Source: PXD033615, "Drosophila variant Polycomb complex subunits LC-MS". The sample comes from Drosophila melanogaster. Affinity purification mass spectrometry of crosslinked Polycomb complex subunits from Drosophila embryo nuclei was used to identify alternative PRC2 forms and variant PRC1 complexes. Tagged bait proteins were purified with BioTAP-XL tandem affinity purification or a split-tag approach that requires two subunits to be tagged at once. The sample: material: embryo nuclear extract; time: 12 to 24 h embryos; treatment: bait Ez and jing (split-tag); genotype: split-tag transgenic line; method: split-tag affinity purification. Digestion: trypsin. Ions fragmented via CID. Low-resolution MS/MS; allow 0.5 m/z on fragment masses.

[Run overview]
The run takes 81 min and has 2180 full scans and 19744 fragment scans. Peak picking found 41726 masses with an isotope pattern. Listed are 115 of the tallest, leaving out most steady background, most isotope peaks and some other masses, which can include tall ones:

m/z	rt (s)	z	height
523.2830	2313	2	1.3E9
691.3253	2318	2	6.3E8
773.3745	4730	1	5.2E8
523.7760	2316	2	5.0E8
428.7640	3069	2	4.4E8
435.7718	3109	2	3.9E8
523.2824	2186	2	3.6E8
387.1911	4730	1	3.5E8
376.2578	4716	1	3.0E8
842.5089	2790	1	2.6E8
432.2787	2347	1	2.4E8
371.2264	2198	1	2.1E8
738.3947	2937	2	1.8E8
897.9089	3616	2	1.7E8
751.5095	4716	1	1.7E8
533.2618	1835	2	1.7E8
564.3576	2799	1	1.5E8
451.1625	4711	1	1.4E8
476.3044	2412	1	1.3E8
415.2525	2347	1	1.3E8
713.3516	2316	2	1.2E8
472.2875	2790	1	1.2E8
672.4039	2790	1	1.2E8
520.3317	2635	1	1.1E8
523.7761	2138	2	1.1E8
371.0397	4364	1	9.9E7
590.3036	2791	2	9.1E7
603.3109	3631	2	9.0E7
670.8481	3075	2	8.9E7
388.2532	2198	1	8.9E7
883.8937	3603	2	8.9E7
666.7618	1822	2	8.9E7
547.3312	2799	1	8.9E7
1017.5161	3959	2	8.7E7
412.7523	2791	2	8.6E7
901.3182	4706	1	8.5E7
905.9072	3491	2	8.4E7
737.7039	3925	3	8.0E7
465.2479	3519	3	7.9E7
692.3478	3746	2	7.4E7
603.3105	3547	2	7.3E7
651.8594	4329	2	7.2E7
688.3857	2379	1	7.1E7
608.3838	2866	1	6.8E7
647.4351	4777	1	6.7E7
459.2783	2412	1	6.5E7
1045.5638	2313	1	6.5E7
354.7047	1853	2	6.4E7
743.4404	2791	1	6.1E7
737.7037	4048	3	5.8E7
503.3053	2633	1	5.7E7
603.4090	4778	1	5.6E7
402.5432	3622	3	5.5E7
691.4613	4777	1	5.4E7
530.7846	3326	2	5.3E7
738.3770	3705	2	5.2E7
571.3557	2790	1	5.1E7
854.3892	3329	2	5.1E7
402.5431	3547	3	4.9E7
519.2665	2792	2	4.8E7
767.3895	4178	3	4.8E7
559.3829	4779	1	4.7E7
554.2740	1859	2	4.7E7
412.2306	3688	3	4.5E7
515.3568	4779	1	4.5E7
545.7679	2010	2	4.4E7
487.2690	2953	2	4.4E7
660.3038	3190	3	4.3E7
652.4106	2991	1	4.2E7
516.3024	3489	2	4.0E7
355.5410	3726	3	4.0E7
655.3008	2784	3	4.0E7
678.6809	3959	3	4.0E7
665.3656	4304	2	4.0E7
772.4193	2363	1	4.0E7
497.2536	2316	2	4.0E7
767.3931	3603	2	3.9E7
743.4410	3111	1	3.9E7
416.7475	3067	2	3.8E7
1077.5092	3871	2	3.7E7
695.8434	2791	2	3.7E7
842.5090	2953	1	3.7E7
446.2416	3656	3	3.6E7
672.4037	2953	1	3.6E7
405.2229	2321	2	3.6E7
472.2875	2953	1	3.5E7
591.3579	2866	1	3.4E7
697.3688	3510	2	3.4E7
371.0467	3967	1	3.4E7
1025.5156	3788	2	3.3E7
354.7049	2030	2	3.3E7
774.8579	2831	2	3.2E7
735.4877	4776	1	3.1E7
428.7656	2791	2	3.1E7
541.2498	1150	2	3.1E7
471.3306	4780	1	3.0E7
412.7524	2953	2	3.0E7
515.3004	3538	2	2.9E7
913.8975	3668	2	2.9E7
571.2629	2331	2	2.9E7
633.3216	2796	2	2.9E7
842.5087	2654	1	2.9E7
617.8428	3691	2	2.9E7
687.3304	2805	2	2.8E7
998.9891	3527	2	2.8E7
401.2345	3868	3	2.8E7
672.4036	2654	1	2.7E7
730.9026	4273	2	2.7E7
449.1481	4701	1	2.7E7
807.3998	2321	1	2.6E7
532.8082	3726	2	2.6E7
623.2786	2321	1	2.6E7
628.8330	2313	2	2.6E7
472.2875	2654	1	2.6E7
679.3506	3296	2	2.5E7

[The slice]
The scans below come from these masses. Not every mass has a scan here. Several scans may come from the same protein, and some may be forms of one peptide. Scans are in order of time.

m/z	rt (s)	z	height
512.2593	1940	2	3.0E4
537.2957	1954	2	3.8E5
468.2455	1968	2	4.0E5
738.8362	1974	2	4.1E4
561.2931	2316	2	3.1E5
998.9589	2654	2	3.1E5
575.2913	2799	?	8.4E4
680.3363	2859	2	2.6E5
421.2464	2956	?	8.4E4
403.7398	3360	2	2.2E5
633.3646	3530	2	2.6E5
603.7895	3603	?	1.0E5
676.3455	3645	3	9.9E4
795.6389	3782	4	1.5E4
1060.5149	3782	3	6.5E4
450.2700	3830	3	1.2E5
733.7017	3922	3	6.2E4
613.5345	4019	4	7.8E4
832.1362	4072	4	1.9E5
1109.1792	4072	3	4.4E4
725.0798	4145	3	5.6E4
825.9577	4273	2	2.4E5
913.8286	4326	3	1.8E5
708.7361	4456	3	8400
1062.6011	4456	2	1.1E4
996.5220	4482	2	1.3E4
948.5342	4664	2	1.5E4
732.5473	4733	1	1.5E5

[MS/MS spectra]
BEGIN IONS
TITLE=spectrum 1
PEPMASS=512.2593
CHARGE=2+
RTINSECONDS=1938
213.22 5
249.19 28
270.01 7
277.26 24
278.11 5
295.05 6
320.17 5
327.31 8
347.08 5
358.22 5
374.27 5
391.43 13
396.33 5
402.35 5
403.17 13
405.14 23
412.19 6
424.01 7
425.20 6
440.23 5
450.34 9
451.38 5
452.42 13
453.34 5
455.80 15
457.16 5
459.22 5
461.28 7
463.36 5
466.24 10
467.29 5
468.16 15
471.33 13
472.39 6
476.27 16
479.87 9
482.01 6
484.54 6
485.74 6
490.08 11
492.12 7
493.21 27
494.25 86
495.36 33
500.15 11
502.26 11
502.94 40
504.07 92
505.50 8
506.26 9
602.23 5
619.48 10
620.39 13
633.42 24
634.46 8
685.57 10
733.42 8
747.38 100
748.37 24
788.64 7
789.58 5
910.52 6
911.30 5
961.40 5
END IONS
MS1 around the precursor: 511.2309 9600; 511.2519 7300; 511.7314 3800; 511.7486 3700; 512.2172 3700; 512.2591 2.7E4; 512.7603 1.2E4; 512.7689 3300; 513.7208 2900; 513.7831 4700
Top candidate: LYNEVTER (confident)
From: Brahma associated protein 170kD (Bap170, A1Z6M0)
Annotation: 747.38 y(6), 502.94 precursor-H2O²⁺, 249.19 a(2), 748.37 y(6)+i, 633.42 y(5), 277.26 b(2), 405.14 y(3), 455.80 y(7)²⁺, 391.43 b(3), 502.26 b(4)-H2O, 619.48 b(5), 634.46 y(5)+i, 910.52 y(7), 602.23 b(5)-NH3

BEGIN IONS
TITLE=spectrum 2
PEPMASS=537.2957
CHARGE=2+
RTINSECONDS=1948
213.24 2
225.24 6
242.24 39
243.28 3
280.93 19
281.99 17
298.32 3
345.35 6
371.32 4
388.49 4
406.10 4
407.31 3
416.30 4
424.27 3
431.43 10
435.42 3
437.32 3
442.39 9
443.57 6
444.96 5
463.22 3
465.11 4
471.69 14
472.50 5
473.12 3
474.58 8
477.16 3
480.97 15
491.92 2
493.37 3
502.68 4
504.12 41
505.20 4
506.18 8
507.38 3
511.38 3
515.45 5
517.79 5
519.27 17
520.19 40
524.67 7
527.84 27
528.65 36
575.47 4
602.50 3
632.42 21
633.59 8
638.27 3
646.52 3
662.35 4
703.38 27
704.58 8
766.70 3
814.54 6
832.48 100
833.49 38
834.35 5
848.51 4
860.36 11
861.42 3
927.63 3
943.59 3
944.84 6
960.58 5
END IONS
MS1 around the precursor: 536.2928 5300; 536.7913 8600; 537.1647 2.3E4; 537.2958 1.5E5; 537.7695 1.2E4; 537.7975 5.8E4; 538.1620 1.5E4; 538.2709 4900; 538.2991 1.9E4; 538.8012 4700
Top candidate: IQEAGTEVVK (confident)
From: Malate dehydrogenase, mitochondrial (Mdh2, Q9VEB1)
Annotation: 832.48 y(8), 242.24 b(2), 833.49 y(8)+i, 528.65 precursor-H2O²⁺, 703.38 y(7), 632.42 y(6), 480.97 y(9)²⁺, 442.39 b(4), 633.59 y(6)+i, 814.54 y(8)-H2O, 345.35 y(3), 225.24 b(2)-NH3, 960.58 y(9), 371.32 b(3), 575.47 y(5), 943.59 y(9)-NH3, 927.63 b(9), 424.27 b(4)-H2O

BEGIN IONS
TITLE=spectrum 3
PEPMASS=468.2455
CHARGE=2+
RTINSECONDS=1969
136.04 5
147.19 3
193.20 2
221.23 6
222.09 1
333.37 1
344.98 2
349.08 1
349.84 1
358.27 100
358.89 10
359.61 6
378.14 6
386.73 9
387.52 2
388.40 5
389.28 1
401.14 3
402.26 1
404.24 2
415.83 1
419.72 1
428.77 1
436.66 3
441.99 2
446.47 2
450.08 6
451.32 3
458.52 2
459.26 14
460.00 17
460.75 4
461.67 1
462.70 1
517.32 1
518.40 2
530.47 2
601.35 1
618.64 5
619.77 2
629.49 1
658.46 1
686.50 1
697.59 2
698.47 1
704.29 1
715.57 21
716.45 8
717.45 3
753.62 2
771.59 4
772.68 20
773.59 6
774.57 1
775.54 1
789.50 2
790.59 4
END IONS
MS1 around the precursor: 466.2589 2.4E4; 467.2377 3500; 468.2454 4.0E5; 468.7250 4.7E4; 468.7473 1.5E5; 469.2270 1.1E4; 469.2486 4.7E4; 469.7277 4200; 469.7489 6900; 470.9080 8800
Top candidate: YGPTEQLK (confident)
From: Histone-lysine N-methyltransferase E(z) (E(z), P42124)
Annotation: 358.27 y(6)²⁺, 715.57 y(6), 772.68 y(7), 459.26 precursor-H2O²⁺, 386.73 y(7)²⁺, 716.45 y(6)+i, 773.59 y(7)+i, 221.23 b(2), 388.40 y(3), 771.59 b(7)-H2O, 147.19 y(1), 697.59 y(6)-H2O, 389.28 y(3)+i

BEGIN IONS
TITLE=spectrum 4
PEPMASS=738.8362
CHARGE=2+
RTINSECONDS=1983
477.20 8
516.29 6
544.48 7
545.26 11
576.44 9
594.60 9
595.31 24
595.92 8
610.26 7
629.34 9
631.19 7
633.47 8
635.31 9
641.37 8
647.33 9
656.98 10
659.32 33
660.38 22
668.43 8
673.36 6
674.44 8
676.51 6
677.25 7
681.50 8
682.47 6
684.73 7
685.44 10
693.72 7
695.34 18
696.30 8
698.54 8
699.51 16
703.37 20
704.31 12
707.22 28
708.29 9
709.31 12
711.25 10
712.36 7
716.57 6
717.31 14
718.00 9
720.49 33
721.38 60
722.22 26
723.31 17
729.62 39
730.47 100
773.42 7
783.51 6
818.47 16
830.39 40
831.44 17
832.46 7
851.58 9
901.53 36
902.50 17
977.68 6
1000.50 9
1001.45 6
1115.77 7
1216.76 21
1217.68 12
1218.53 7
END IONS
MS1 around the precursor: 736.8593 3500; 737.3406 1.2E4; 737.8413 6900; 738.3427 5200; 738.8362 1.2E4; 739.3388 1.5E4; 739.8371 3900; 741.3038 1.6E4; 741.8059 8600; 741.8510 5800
Top candidate: LM(ox)TDVAGNPEEER (confident)
From: Brahma-associated protein of 60 kDa (Bap60, Q9VYG2)
Annotation: 830.39 y(7), 729.62 precursor-H2O²⁺, 901.53 y(8), 659.32 y(5), 1216.76 y(11), 831.44 y(7)+i, 902.50 y(8)+i, 818.47 b(8), 1217.68 y(11)+i, 545.26 y(4)-NH3, 647.33 b(6), 576.44 b(5), 629.34 b(6)-H2O, 1000.50 y(9), 477.20 b(4), 641.37 y(5)-H2O, 773.42 y(6), 1001.45 y(9)+i

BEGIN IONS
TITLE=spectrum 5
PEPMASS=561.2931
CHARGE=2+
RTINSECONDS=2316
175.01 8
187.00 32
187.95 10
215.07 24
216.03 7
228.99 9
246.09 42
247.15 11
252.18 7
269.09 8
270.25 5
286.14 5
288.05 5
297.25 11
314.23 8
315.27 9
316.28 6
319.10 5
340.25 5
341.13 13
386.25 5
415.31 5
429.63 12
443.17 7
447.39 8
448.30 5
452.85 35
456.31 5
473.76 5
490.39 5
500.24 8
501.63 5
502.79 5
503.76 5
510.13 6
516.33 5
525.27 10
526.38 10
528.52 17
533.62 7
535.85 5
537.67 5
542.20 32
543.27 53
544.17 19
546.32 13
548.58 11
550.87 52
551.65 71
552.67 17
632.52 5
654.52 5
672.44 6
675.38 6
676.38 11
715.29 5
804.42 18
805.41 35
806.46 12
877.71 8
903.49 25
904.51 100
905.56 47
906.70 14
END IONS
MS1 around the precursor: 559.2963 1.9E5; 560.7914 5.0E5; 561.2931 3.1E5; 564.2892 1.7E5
Top candidate: none found

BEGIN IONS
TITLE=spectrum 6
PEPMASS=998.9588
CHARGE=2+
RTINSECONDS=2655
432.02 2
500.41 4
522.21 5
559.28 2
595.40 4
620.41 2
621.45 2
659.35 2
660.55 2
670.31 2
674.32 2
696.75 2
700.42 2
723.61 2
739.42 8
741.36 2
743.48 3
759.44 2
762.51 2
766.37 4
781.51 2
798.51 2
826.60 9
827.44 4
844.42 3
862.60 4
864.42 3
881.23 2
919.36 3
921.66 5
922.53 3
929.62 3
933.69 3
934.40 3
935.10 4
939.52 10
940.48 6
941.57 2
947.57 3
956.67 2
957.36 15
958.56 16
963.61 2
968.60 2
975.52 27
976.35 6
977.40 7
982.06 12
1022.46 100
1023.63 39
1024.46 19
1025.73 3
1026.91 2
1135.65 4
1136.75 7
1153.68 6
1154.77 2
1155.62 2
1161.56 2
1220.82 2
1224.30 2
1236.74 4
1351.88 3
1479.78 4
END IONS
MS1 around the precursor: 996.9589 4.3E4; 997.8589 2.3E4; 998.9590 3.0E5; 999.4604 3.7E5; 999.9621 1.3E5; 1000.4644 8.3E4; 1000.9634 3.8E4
Top candidate: TTDAEQDTIPVSGSTGFDR (probable)
From: Heterochromatin protein 1 (Su(var)205, P05205)
Annotation: 1022.46 y(10), 1023.63 y(10)+i, 975.52 b(9), 958.56 b(9)-NH3, 957.36 b(9)-H2O, 939.52 y(18)-H2O²⁺, 826.60 y(8), 739.42 y(7), 1153.68 b(11)-H2O, 976.35 b(9)+i, 1479.78 y(14), 1236.74 y(12), 595.40 y(5), 500.41 b(5)-H2O, 1135.65 y(11), 827.44 y(8)+i, 844.42 b(8)-H2O, 947.57 a(9), 743.48 b(7)-H2O, 1154.77 b(11)-H2O+i

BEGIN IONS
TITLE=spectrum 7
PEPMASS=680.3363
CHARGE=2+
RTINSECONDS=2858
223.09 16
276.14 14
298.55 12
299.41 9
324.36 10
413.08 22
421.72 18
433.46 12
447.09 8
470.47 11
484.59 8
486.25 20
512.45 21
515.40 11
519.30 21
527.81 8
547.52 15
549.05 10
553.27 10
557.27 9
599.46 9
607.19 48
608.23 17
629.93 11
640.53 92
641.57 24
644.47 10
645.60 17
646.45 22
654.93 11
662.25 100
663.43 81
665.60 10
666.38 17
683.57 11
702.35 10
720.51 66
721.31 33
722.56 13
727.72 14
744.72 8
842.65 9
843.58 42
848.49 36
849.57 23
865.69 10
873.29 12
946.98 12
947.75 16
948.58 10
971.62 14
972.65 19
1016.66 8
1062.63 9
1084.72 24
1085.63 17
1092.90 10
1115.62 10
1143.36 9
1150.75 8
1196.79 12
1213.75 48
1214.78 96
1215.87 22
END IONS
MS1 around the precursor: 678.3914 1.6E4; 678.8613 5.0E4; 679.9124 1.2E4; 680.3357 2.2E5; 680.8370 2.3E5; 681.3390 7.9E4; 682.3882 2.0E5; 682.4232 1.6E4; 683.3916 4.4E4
Top candidate: AILDVQSDELEQ (confident)
From: CP60 (Map60, Q24147)
Annotation: 640.53 b(6), 720.51 y(6), 1213.75 b(11), 848.49 y(7), 721.31 y(6)+i, 641.57 b(6)+i, 1084.72 b(10), 849.57 y(7)+i, 512.45 b(5), 1085.63 b(10)+i, 276.14 y(2), 971.62 b(9), 1196.79 b(11)-NH3, 842.65 b(8), 1062.63 y(9), 484.59 a(5)

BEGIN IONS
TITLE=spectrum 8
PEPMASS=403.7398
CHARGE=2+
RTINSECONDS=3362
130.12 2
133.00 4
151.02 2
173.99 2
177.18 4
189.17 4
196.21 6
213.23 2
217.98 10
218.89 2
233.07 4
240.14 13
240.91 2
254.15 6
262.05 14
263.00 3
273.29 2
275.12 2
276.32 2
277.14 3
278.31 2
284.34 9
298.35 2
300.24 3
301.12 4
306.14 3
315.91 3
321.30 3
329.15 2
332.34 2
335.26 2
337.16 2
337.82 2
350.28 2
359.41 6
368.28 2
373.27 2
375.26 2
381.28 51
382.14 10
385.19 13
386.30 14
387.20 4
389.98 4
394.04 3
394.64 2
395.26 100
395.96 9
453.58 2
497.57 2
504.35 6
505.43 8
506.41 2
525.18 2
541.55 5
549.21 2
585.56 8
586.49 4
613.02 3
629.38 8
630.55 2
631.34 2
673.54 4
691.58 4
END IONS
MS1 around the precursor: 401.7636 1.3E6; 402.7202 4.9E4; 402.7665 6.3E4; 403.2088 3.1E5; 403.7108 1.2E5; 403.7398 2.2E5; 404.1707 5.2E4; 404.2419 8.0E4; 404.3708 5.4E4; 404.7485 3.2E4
Top candidate: unknown

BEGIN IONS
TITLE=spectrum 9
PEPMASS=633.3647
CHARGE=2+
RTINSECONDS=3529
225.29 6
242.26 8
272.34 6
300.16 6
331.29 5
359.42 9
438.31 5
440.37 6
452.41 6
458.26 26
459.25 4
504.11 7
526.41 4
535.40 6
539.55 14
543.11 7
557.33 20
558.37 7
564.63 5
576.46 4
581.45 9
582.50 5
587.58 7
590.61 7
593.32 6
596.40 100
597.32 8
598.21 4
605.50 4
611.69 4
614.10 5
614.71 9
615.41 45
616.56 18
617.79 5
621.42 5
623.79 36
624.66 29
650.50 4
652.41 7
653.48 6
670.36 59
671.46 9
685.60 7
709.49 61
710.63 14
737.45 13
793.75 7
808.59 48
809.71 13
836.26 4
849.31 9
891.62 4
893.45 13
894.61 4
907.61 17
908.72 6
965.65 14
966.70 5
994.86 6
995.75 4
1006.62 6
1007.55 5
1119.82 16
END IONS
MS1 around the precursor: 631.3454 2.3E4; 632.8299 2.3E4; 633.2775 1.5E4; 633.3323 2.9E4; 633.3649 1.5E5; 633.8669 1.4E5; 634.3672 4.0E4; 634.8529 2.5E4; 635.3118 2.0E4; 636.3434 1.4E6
Top candidate: GSDVVVIPAGVPR (confident)
From: Malate dehydrogenase, mitochondrial (Mdh2, Q9VEB1)
Annotation: 596.40 y(6), 709.49 y(7), 670.36 b(7), 808.59 y(8), 458.26 b(5), 557.33 b(6), 907.61 y(9), 710.63 y(7)+i, 809.71 y(8)+i, 671.46 b(7)+i, 597.32 y(6)+i, 242.26 b(3)-H2O, 558.37 b(6)+i, 652.41 b(7)-H2O, 440.37 b(5)-H2O, 272.34 y(2), 908.72 y(9)+i, 1006.62 y(10), 1007.55 y(10)+i, 331.29 a(4), 459.25 b(5)+i

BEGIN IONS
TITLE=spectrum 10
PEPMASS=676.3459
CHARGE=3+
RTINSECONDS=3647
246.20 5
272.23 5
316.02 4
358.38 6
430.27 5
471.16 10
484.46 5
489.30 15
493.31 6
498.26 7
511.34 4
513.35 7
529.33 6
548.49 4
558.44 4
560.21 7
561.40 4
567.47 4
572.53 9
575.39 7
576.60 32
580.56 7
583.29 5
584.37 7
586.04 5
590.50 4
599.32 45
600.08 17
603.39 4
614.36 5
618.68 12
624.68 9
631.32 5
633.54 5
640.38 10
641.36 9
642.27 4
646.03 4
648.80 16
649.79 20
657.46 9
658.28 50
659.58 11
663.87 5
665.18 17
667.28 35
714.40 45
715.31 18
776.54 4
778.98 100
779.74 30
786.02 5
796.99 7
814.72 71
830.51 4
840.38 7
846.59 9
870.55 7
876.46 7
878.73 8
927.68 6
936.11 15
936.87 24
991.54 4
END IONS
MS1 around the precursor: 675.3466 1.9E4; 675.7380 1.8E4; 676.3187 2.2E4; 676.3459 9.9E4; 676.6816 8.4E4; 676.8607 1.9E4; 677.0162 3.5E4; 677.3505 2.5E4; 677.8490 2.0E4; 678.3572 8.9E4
Top candidate: GVDQAEMVPSSVANEKIPR (confident)
From: Heterochromatin protein 1 (Su(var)205, P05205)
Annotation: 778.98 y(14)²⁺, 814.72 y(15)²⁺, 599.32 y(11)²⁺, 714.40 y(13)²⁺, 648.80 y(12)²⁺, 936.11 y(17)²⁺, 471.16 b(5), 624.68 y(17)³⁺, 657.46 y(18)³⁺, 878.73 y(16)²⁺ or b(17)²⁺, 513.35 y(4), 583.29 b(6)-NH3, 830.51 b(8)

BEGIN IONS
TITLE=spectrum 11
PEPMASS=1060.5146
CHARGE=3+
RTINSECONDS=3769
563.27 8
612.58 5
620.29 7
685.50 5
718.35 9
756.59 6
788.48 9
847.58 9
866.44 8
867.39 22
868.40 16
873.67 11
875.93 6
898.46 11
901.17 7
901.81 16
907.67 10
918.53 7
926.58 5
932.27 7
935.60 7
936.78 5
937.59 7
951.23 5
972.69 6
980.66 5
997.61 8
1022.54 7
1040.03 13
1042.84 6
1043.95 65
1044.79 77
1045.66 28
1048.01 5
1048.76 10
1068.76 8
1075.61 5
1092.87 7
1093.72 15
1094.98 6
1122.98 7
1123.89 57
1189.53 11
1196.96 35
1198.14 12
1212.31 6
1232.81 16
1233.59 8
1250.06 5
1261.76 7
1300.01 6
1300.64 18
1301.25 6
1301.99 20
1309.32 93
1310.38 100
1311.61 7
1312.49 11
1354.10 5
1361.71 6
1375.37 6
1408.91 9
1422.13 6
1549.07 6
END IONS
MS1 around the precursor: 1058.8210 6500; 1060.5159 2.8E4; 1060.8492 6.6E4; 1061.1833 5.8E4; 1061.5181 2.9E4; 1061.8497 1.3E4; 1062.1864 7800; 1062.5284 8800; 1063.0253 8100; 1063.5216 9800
Top candidate: FDAQTPGAFGTPPAAAANAAAAAAAAGTDNHVQR (probable)
From: Lethal (3) neo38, isoform L (l(3)neo38, A0A0B4KGA3)
Annotation: 1309.32 y(29)²⁺, 1043.95 y(23)²⁺, 1196.96 y(26)²⁺, 1300.64 y(29)-NH3²⁺ or y(29)-H2O²⁺, 1093.72 b(11), 788.48 b(8), 997.61 y(9), 1068.76 y(10), 563.27 b(5), 935.60 b(9), 1122.98 y(25)²⁺, 875.93 y(19)²⁺, 1075.61 b(11)-H2O, 926.58 y(8), 936.78 b(9)+i

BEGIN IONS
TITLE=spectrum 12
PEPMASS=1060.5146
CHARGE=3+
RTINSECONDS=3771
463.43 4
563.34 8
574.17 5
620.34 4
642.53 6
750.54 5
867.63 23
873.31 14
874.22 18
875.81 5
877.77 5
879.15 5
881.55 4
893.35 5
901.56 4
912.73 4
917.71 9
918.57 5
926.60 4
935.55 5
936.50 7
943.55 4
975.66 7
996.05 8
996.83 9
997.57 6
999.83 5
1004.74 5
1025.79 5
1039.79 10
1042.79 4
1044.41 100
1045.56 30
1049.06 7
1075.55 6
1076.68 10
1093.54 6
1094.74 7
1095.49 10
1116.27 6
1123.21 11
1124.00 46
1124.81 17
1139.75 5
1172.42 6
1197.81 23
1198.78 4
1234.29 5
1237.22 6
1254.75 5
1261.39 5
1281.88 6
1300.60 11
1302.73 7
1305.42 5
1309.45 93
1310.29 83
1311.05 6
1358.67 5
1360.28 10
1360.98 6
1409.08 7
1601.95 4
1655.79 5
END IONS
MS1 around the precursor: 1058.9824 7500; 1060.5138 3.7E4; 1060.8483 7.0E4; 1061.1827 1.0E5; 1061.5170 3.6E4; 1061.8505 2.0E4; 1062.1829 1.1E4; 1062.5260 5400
Same precursor as scan 11 and at about the same time. The peaks in common include that scan's b(5), b(9), b(11), y(8), y(9), y(23)²⁺, y(25)²⁺ and y(29)²⁺.
Top candidate: FDAQTPGAFGTPPAAAANAAAAAAAAGTDNHVQR (probable)
From: Lethal (3) neo38, isoform L (l(3)neo38, A0A0B4KGA3)
Annotation: 1044.41 y(23)²⁺, 1309.45 y(29)²⁺, 1197.81 b(28)-H2O²⁺, 873.31 y(29)³⁺, 1300.60 y(29)-NH3²⁺ or y(29)-H2O²⁺, 1123.21 y(25)²⁺, 563.34 b(5), 1094.74 y(24)²⁺, 997.57 y(9), 1075.55 b(11)-H2O, 1093.54 b(11), 1358.67 b(14), 879.15 b(19)²⁺, 1139.75 y(11), 935.55 b(9), 926.60 y(8)

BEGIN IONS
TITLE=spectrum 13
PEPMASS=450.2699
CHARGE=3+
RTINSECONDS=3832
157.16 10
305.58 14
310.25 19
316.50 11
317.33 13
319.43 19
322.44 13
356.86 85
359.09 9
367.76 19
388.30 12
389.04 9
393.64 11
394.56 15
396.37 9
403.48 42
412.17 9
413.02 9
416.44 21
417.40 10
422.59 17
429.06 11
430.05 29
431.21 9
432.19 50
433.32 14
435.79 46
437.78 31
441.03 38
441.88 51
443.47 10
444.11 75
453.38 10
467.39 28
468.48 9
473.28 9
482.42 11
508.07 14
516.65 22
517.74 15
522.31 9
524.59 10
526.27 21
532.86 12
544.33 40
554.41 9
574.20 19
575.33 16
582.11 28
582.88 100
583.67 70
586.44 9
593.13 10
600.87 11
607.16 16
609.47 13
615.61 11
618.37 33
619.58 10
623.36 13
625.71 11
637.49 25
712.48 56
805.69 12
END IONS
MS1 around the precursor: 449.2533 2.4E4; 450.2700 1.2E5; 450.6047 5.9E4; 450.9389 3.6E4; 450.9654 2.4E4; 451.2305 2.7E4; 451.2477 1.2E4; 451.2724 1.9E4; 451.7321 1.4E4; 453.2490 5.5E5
Top candidate: ALTHITPAQVVAK (confident)
From: FI03643p (polybromo-RA, B7FNJ0)
Annotation: 582.88 y(11)²⁺, 356.86 y(7)²⁺, 712.48 y(7), 403.48 b(8)²⁺, 544.33 y(5), 467.39 b(9)²⁺, 637.49 b(6), 416.44 y(4), 367.76 b(7)²⁺, 319.43 b(6)²⁺, 317.33 y(3), 157.16 a(2)

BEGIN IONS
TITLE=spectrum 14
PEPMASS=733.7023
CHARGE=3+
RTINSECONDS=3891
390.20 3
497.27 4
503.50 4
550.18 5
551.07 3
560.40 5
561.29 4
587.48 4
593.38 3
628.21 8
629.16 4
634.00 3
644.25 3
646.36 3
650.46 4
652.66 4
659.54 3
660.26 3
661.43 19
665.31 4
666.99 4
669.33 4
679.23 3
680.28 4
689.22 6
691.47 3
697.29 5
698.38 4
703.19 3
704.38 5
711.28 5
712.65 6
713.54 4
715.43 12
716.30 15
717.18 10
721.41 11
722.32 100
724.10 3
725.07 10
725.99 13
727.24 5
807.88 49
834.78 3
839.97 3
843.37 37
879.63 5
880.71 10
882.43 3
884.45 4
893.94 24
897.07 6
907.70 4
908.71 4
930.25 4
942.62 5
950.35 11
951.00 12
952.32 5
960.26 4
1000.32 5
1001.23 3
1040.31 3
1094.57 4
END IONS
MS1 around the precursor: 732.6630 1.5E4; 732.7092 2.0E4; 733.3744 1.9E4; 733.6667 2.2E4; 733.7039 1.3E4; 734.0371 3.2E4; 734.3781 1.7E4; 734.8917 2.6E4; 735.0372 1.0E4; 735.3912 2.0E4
Top candidate: EAVNTAYETTLQEGLKFER (confident)
From: Probable enoyl-CoA hydratase, mitochondrial (Echs1, Q7JR58)
Annotation: 807.88 y(13)²⁺, 843.37 y(14)²⁺, 893.94 y(15)²⁺, 661.43 y(11)²⁺ or b(12)²⁺, 725.99 y(12)²⁺ or b(13)²⁺, 950.35 y(16)²⁺, 721.41 a(7), 560.40 y(9)²⁺, 497.27 b(5)-H2O

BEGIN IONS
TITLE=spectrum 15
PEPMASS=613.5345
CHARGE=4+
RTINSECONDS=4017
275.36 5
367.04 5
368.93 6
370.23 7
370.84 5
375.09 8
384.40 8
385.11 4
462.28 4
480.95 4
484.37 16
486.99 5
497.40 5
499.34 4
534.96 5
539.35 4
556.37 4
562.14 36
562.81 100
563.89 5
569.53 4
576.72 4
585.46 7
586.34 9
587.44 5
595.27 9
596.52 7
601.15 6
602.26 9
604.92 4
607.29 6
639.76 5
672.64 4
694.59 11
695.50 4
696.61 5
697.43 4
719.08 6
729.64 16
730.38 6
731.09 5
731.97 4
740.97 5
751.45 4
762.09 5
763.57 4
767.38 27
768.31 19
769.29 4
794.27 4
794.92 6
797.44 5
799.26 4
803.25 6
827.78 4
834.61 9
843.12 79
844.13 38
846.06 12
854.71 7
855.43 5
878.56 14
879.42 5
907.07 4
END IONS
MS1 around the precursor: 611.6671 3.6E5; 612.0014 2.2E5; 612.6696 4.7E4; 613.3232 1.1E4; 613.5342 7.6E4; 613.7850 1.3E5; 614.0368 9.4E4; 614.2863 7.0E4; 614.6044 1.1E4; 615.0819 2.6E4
Top candidate: HKGDEEAPEAAEEEAEPVEKEK (confident)
From: H/ACA ribonucleoprotein complex subunit 4 (Nop60B, O44081)
Annotation: 843.12 y(15)²⁺, 767.38 b(7), 878.56 y(16)²⁺, 694.59 y(12)²⁺, 586.34 y(16)³⁺

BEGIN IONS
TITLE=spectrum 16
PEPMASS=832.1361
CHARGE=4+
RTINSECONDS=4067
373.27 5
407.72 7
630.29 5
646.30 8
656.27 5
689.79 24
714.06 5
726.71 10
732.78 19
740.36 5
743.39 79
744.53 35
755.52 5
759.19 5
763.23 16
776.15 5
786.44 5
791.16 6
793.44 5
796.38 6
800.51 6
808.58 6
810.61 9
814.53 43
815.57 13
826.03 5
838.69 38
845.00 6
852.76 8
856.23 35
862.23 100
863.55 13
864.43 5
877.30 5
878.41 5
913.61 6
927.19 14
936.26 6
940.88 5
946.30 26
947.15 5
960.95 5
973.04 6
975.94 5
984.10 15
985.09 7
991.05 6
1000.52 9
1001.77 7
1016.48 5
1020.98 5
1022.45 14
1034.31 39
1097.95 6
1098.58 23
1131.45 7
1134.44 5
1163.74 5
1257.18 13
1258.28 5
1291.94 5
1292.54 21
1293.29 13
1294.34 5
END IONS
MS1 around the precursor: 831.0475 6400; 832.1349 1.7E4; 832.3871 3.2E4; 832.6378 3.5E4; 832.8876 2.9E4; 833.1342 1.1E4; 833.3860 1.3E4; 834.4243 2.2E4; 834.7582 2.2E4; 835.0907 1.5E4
Top candidate: NHEEEM(ox)NALRGQVGGDVNVEMDAAPGVDLSR (probable)
Annotation: 743.39 y(7), 814.53 y(8), 744.53 y(7)+i, 946.30 b(27)³⁺, 1292.54 b(24)²⁺, 732.78 b(20)³⁺, 763.23 b(13)²⁺, 984.10 b(18)²⁺, 1022.45 b(29)³⁺, 927.19 b(17)²⁺, 815.57 y(8)+i, 1000.52 y(10), 646.30 y(6), 1131.45 y(11), 796.38 y(8)-H2O, 1097.95 b(20)²⁺, 1163.74 b(21)²⁺

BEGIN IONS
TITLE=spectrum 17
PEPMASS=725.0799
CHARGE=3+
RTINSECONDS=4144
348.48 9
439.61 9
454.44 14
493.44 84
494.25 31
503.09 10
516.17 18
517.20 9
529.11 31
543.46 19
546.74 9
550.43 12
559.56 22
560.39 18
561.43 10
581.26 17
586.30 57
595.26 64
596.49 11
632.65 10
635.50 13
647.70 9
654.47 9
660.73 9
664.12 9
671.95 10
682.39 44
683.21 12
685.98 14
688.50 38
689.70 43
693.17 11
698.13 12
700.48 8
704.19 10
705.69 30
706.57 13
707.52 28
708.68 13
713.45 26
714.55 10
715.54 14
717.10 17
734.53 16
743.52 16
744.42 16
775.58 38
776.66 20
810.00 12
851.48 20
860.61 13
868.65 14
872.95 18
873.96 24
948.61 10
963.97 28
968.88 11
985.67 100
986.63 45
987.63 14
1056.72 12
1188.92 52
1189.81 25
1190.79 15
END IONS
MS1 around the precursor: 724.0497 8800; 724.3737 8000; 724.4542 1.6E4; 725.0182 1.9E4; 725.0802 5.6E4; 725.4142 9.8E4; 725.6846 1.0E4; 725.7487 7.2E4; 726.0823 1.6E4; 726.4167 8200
Top candidate: KPITDSAPPPLAPLSGANVVTK (probable)
From: Brahma associated protein 170kD (Bap170, A1Z6M0)
Annotation: 985.67 y(10), 493.44 y(10)²⁺, 595.26 b(12)²⁺, 986.63 y(10)+i, 682.39 y(14)²⁺, 775.58 y(8), 688.50 y(7), 529.11 y(11)²⁺, 963.97 b(20)²⁺, 713.45 b(7), 559.56 b(11)²⁺, 776.66 y(8)+i, 560.39 y(5), 743.52 b(15)²⁺, 734.53 b(15)-H2O²⁺, 454.44 b(9)²⁺, 550.43 b(11)-H2O²⁺, 1056.72 y(11), 810.00 y(17)²⁺, 503.09 b(10)²⁺, 714.55 b(7)+i

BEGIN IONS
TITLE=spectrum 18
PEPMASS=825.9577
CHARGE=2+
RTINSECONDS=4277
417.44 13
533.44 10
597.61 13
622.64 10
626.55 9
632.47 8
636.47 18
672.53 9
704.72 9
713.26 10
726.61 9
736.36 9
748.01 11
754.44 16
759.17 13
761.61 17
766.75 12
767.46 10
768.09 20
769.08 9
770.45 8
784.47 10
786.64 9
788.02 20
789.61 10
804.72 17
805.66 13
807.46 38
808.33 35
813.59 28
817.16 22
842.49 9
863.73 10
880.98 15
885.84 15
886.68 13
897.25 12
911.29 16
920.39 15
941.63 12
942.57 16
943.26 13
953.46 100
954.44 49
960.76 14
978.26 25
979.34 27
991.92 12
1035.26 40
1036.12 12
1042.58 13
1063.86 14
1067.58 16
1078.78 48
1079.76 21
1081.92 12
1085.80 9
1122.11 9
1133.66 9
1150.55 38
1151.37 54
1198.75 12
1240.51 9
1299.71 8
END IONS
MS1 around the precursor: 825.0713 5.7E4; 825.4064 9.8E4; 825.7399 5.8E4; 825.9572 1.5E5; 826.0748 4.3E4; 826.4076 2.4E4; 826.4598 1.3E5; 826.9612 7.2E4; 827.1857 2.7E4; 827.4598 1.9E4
Top candidate: not identified

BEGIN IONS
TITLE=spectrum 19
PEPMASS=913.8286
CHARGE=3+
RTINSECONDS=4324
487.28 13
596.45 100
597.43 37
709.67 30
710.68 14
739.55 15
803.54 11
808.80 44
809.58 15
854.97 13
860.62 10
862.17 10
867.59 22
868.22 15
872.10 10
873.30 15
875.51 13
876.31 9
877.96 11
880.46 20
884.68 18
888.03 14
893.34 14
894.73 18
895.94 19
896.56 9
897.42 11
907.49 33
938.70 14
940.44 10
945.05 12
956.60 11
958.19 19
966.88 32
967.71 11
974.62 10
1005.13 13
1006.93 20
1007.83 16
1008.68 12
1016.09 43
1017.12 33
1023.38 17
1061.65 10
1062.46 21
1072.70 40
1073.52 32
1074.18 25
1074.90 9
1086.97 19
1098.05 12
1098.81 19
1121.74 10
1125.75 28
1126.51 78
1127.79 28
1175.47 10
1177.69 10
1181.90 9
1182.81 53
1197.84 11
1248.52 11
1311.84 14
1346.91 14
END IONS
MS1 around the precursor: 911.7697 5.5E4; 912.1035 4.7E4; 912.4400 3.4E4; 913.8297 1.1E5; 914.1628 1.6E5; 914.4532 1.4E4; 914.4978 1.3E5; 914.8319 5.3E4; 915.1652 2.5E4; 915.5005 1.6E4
Compared with scan 9, the neutral mass is about 1473.75 Da heavier. The peaks in common include scan 9's y(6), y(7), y(8), y(9) and y(10).
Top candidate: TAGFIGADQLGDSLKGSDVVVIPAGVPR (probable)
From: Malate dehydrogenase, mitochondrial (Mdh2, Q9VEB1)
Annotation: 596.45 y(6), 808.80 y(8), 1016.09 b(21)²⁺, 1072.70 b(22)²⁺, 597.43 y(6)+i, 907.49 y(9), 966.88 b(20)²⁺, 709.67 y(7), 1125.75 y(23)²⁺, 867.59 b(18)²⁺, 1006.93 y(10), 1007.83 y(10)+i, 710.68 y(7)+i, 1346.91 b(14), 956.60 b(10)-H2O, 1061.65 y(21)²⁺, 974.62 b(10), 940.44 y(19)²⁺

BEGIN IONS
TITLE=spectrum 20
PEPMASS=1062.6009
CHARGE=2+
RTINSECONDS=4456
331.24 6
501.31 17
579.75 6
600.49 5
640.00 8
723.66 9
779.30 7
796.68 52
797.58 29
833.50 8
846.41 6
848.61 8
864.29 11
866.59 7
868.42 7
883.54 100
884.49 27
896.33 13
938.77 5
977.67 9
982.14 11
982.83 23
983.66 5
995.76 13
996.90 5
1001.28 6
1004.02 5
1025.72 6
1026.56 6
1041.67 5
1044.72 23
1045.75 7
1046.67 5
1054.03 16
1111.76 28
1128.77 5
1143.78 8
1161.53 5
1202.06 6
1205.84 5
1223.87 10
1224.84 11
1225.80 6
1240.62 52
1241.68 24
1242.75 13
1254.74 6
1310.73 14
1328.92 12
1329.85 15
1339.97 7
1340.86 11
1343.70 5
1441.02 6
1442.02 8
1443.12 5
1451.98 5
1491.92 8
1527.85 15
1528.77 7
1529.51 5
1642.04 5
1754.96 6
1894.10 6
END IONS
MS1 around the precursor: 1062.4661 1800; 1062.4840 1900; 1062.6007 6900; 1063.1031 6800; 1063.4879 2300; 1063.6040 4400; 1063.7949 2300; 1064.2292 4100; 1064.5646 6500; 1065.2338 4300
Top candidate: QELLLSTVEEVSPVVGIVGR (confident)
From: FI03643p (polybromo-RA, B7FNJ0)
Annotation: 883.54 y(9), 796.68 y(8), 1240.62 y(12), 797.58 y(8)+i, 1111.76 y(11), 982.83 y(10), 501.31 y(5), 1527.85 y(15), 1310.73 b(12)-H2O, 995.76 b(9)-H2O, 1328.92 b(12), 1224.84 b(11)-NH3, 1528.77 y(15)+i, 1225.80 b(11)-NH3+i, 331.24 y(3), 983.66 y(10)+i, 600.49 y(6), 996.90 b(9)-H2O+i

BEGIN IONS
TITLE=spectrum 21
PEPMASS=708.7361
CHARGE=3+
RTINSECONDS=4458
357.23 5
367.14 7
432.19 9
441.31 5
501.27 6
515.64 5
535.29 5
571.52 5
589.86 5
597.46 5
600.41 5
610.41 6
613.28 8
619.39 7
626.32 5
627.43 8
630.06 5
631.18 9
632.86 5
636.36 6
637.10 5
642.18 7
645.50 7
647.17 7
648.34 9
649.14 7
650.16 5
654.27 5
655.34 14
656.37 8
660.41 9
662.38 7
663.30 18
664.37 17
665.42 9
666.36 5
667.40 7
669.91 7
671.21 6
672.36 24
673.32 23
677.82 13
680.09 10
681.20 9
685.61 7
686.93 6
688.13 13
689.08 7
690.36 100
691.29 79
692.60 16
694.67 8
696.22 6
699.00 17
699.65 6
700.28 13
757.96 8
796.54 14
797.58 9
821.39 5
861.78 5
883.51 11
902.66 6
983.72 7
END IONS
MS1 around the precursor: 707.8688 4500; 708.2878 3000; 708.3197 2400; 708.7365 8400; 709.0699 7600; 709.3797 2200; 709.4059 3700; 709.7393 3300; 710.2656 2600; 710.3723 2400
The same neutral mass as scan 20, at another charge and at about the same time. The peaks in common include that scan's y(5), y(6), y(8) and y(9).
Top candidate: QELLLSTVEEVSPVVGIVGR (probable)
From: FI03643p (polybromo-RA, B7FNJ0)
Annotation: 796.54 y(8), 883.51 y(9), 797.58 y(8)+i, 501.27 y(5), 597.46 b(5), 600.41 y(6)

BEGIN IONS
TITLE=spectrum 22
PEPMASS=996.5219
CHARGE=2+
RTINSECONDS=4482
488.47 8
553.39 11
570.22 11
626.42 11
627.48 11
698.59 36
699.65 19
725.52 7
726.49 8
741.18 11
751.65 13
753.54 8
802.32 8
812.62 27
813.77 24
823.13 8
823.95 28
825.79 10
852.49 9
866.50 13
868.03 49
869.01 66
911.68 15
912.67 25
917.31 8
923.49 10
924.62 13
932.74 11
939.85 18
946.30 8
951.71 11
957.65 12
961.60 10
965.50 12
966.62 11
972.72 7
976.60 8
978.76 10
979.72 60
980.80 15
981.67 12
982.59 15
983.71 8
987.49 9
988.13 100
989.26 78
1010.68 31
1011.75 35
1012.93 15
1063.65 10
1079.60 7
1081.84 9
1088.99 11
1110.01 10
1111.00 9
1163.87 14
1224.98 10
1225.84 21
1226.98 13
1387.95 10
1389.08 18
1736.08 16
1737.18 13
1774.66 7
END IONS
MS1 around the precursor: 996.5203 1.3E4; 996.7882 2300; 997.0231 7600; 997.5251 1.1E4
Top candidate: QEPSYYDVVVNPIDLLK (confident)
From: FI03643p (polybromo-RA, B7FNJ0)
Annotation: 868.03 y(15)²⁺, 698.59 y(6), 1010.68 y(9), 812.62 y(7), 699.65 y(6)+i, 982.59 b(8), 911.68 y(8), 866.50 b(7)-NH3, 965.50 b(8)-NH3, 932.74 y(16)²⁺, 1387.95 y(12), 1224.98 y(11), 1063.65 b(9)-H2O, 987.49 precursor-H2O²⁺, 983.71 b(8)+i, 488.47 y(4)

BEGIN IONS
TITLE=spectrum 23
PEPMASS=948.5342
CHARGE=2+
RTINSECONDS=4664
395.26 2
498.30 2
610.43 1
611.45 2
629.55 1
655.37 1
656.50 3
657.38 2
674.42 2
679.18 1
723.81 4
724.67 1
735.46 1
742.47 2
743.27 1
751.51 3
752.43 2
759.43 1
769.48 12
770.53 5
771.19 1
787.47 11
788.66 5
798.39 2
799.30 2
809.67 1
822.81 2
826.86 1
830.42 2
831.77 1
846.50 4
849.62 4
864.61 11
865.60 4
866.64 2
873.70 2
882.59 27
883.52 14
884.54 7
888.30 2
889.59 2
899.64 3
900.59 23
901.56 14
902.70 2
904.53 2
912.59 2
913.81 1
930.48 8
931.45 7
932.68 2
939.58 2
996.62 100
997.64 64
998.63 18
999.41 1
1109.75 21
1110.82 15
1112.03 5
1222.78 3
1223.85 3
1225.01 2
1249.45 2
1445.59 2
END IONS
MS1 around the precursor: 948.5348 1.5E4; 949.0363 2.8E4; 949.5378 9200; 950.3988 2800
Top candidate: GTSSLDLIIPPPVNFLGR (possible)
From: Polycomb protein Pcl (Pcl, Q24459), if the peptide is right
Annotation: 996.62 y(9), 882.59 b(9)-H2O, 900.59 b(9), 1109.75 y(10), 1110.82 y(10)+i, 883.52 b(9)-H2O+i, 901.56 b(9)+i, 769.48 b(8)-H2O, 787.47 b(8), 788.66 b(8)+i, 770.53 b(8)-H2O+i, 1222.78 y(11), 656.50 b(7)-H2O, 899.64 y(8), 939.58 precursor-H2O²⁺, 674.42 b(7), 657.38 b(7)-H2O+i

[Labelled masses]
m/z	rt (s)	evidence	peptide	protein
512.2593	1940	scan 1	LYNEVTER	Bap170
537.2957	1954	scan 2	IQEAGTEVVK	Mdh2
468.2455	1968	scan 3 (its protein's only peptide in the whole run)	YGPTEQLK	E(z) (rests on one peptide)
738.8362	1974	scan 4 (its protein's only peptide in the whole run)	LM(ox)TDVAGNPEEER	Bap60 (rests on one peptide)
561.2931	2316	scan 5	unknown	-
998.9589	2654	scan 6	TTDAEQDTIPVSGSTGFDR	Su(var)205
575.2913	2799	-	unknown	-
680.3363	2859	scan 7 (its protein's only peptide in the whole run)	AILDVQSDELEQ	Map60 (rests on one peptide)
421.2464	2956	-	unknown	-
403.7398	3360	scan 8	unknown	-
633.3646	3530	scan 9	GSDVVVIPAGVPR	Mdh2
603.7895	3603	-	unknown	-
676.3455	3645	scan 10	GVDQAEMVPSSVANEKIPR	Su(var)205
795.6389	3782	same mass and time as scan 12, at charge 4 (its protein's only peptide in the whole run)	FDAQTPGAFGTPPAAAANAAAAAAAAGTDNHVQR	l(3)neo38 (rests on one peptide)
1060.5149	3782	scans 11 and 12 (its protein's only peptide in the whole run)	FDAQTPGAFGTPPAAAANAAAAAAAAGTDNHVQR	l(3)neo38 (rests on one peptide)
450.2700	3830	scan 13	ALTHITPAQVVAK	polybromo-RA
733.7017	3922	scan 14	EAVNTAYETTLQEGLKFER	Echs1
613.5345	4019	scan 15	HKGDEEAPEAAEEEAEPVEKEK	Nop60B
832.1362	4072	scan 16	NHEEEM(ox)NALRGQVGGDVNVEMDAAPGVDLSR	-
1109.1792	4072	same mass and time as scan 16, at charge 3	NHEEEM(ox)NALRGQVGGDVNVEMDAAPGVDLSR	-
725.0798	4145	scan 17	KPITDSAPPPLAPLSGANVVTK	Bap170
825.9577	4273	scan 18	unknown	-
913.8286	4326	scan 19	TAGFIGADQLGDSLKGSDVVVIPAGVPR	Mdh2
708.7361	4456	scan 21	QELLLSTVEEVSPVVGIVGR	polybromo-RA
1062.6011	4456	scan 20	QELLLSTVEEVSPVVGIVGR	polybromo-RA
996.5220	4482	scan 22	QEPSYYDVVVNPIDLLK	polybromo-RA
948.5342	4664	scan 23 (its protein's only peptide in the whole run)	GTSSLDLIIPPPVNFLGR (uncertain)	Pcl, if the peptide is right (rests on one peptide)
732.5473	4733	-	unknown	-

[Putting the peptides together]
- Scans 1 and 17: 2 peptides of Brahma associated protein 170kD (Bap170, A1Z6M0). These scans cover residues 100-107 and 899-920 of its 1688 residues.
- Scans 2, 9 and 19: 3 peptides of Malate dehydrogenase, mitochondrial (Mdh2, Q9VEB1). These scans cover residues 77-104 and 230-239 of its 336 residues.
- Scans 6 and 10: 2 peptides of Heterochromatin protein 1 (Su(var)205, P05205). These scans cover residues 127-145 and 170-188 of its 206 residues.
- Scans 13, 20, 21 and 22: 3 peptides of FI03643p (polybromo-RA, B7FNJ0). These scans cover residues 108-124, 1202-1221 and 1627-1639 of its 1680 residues.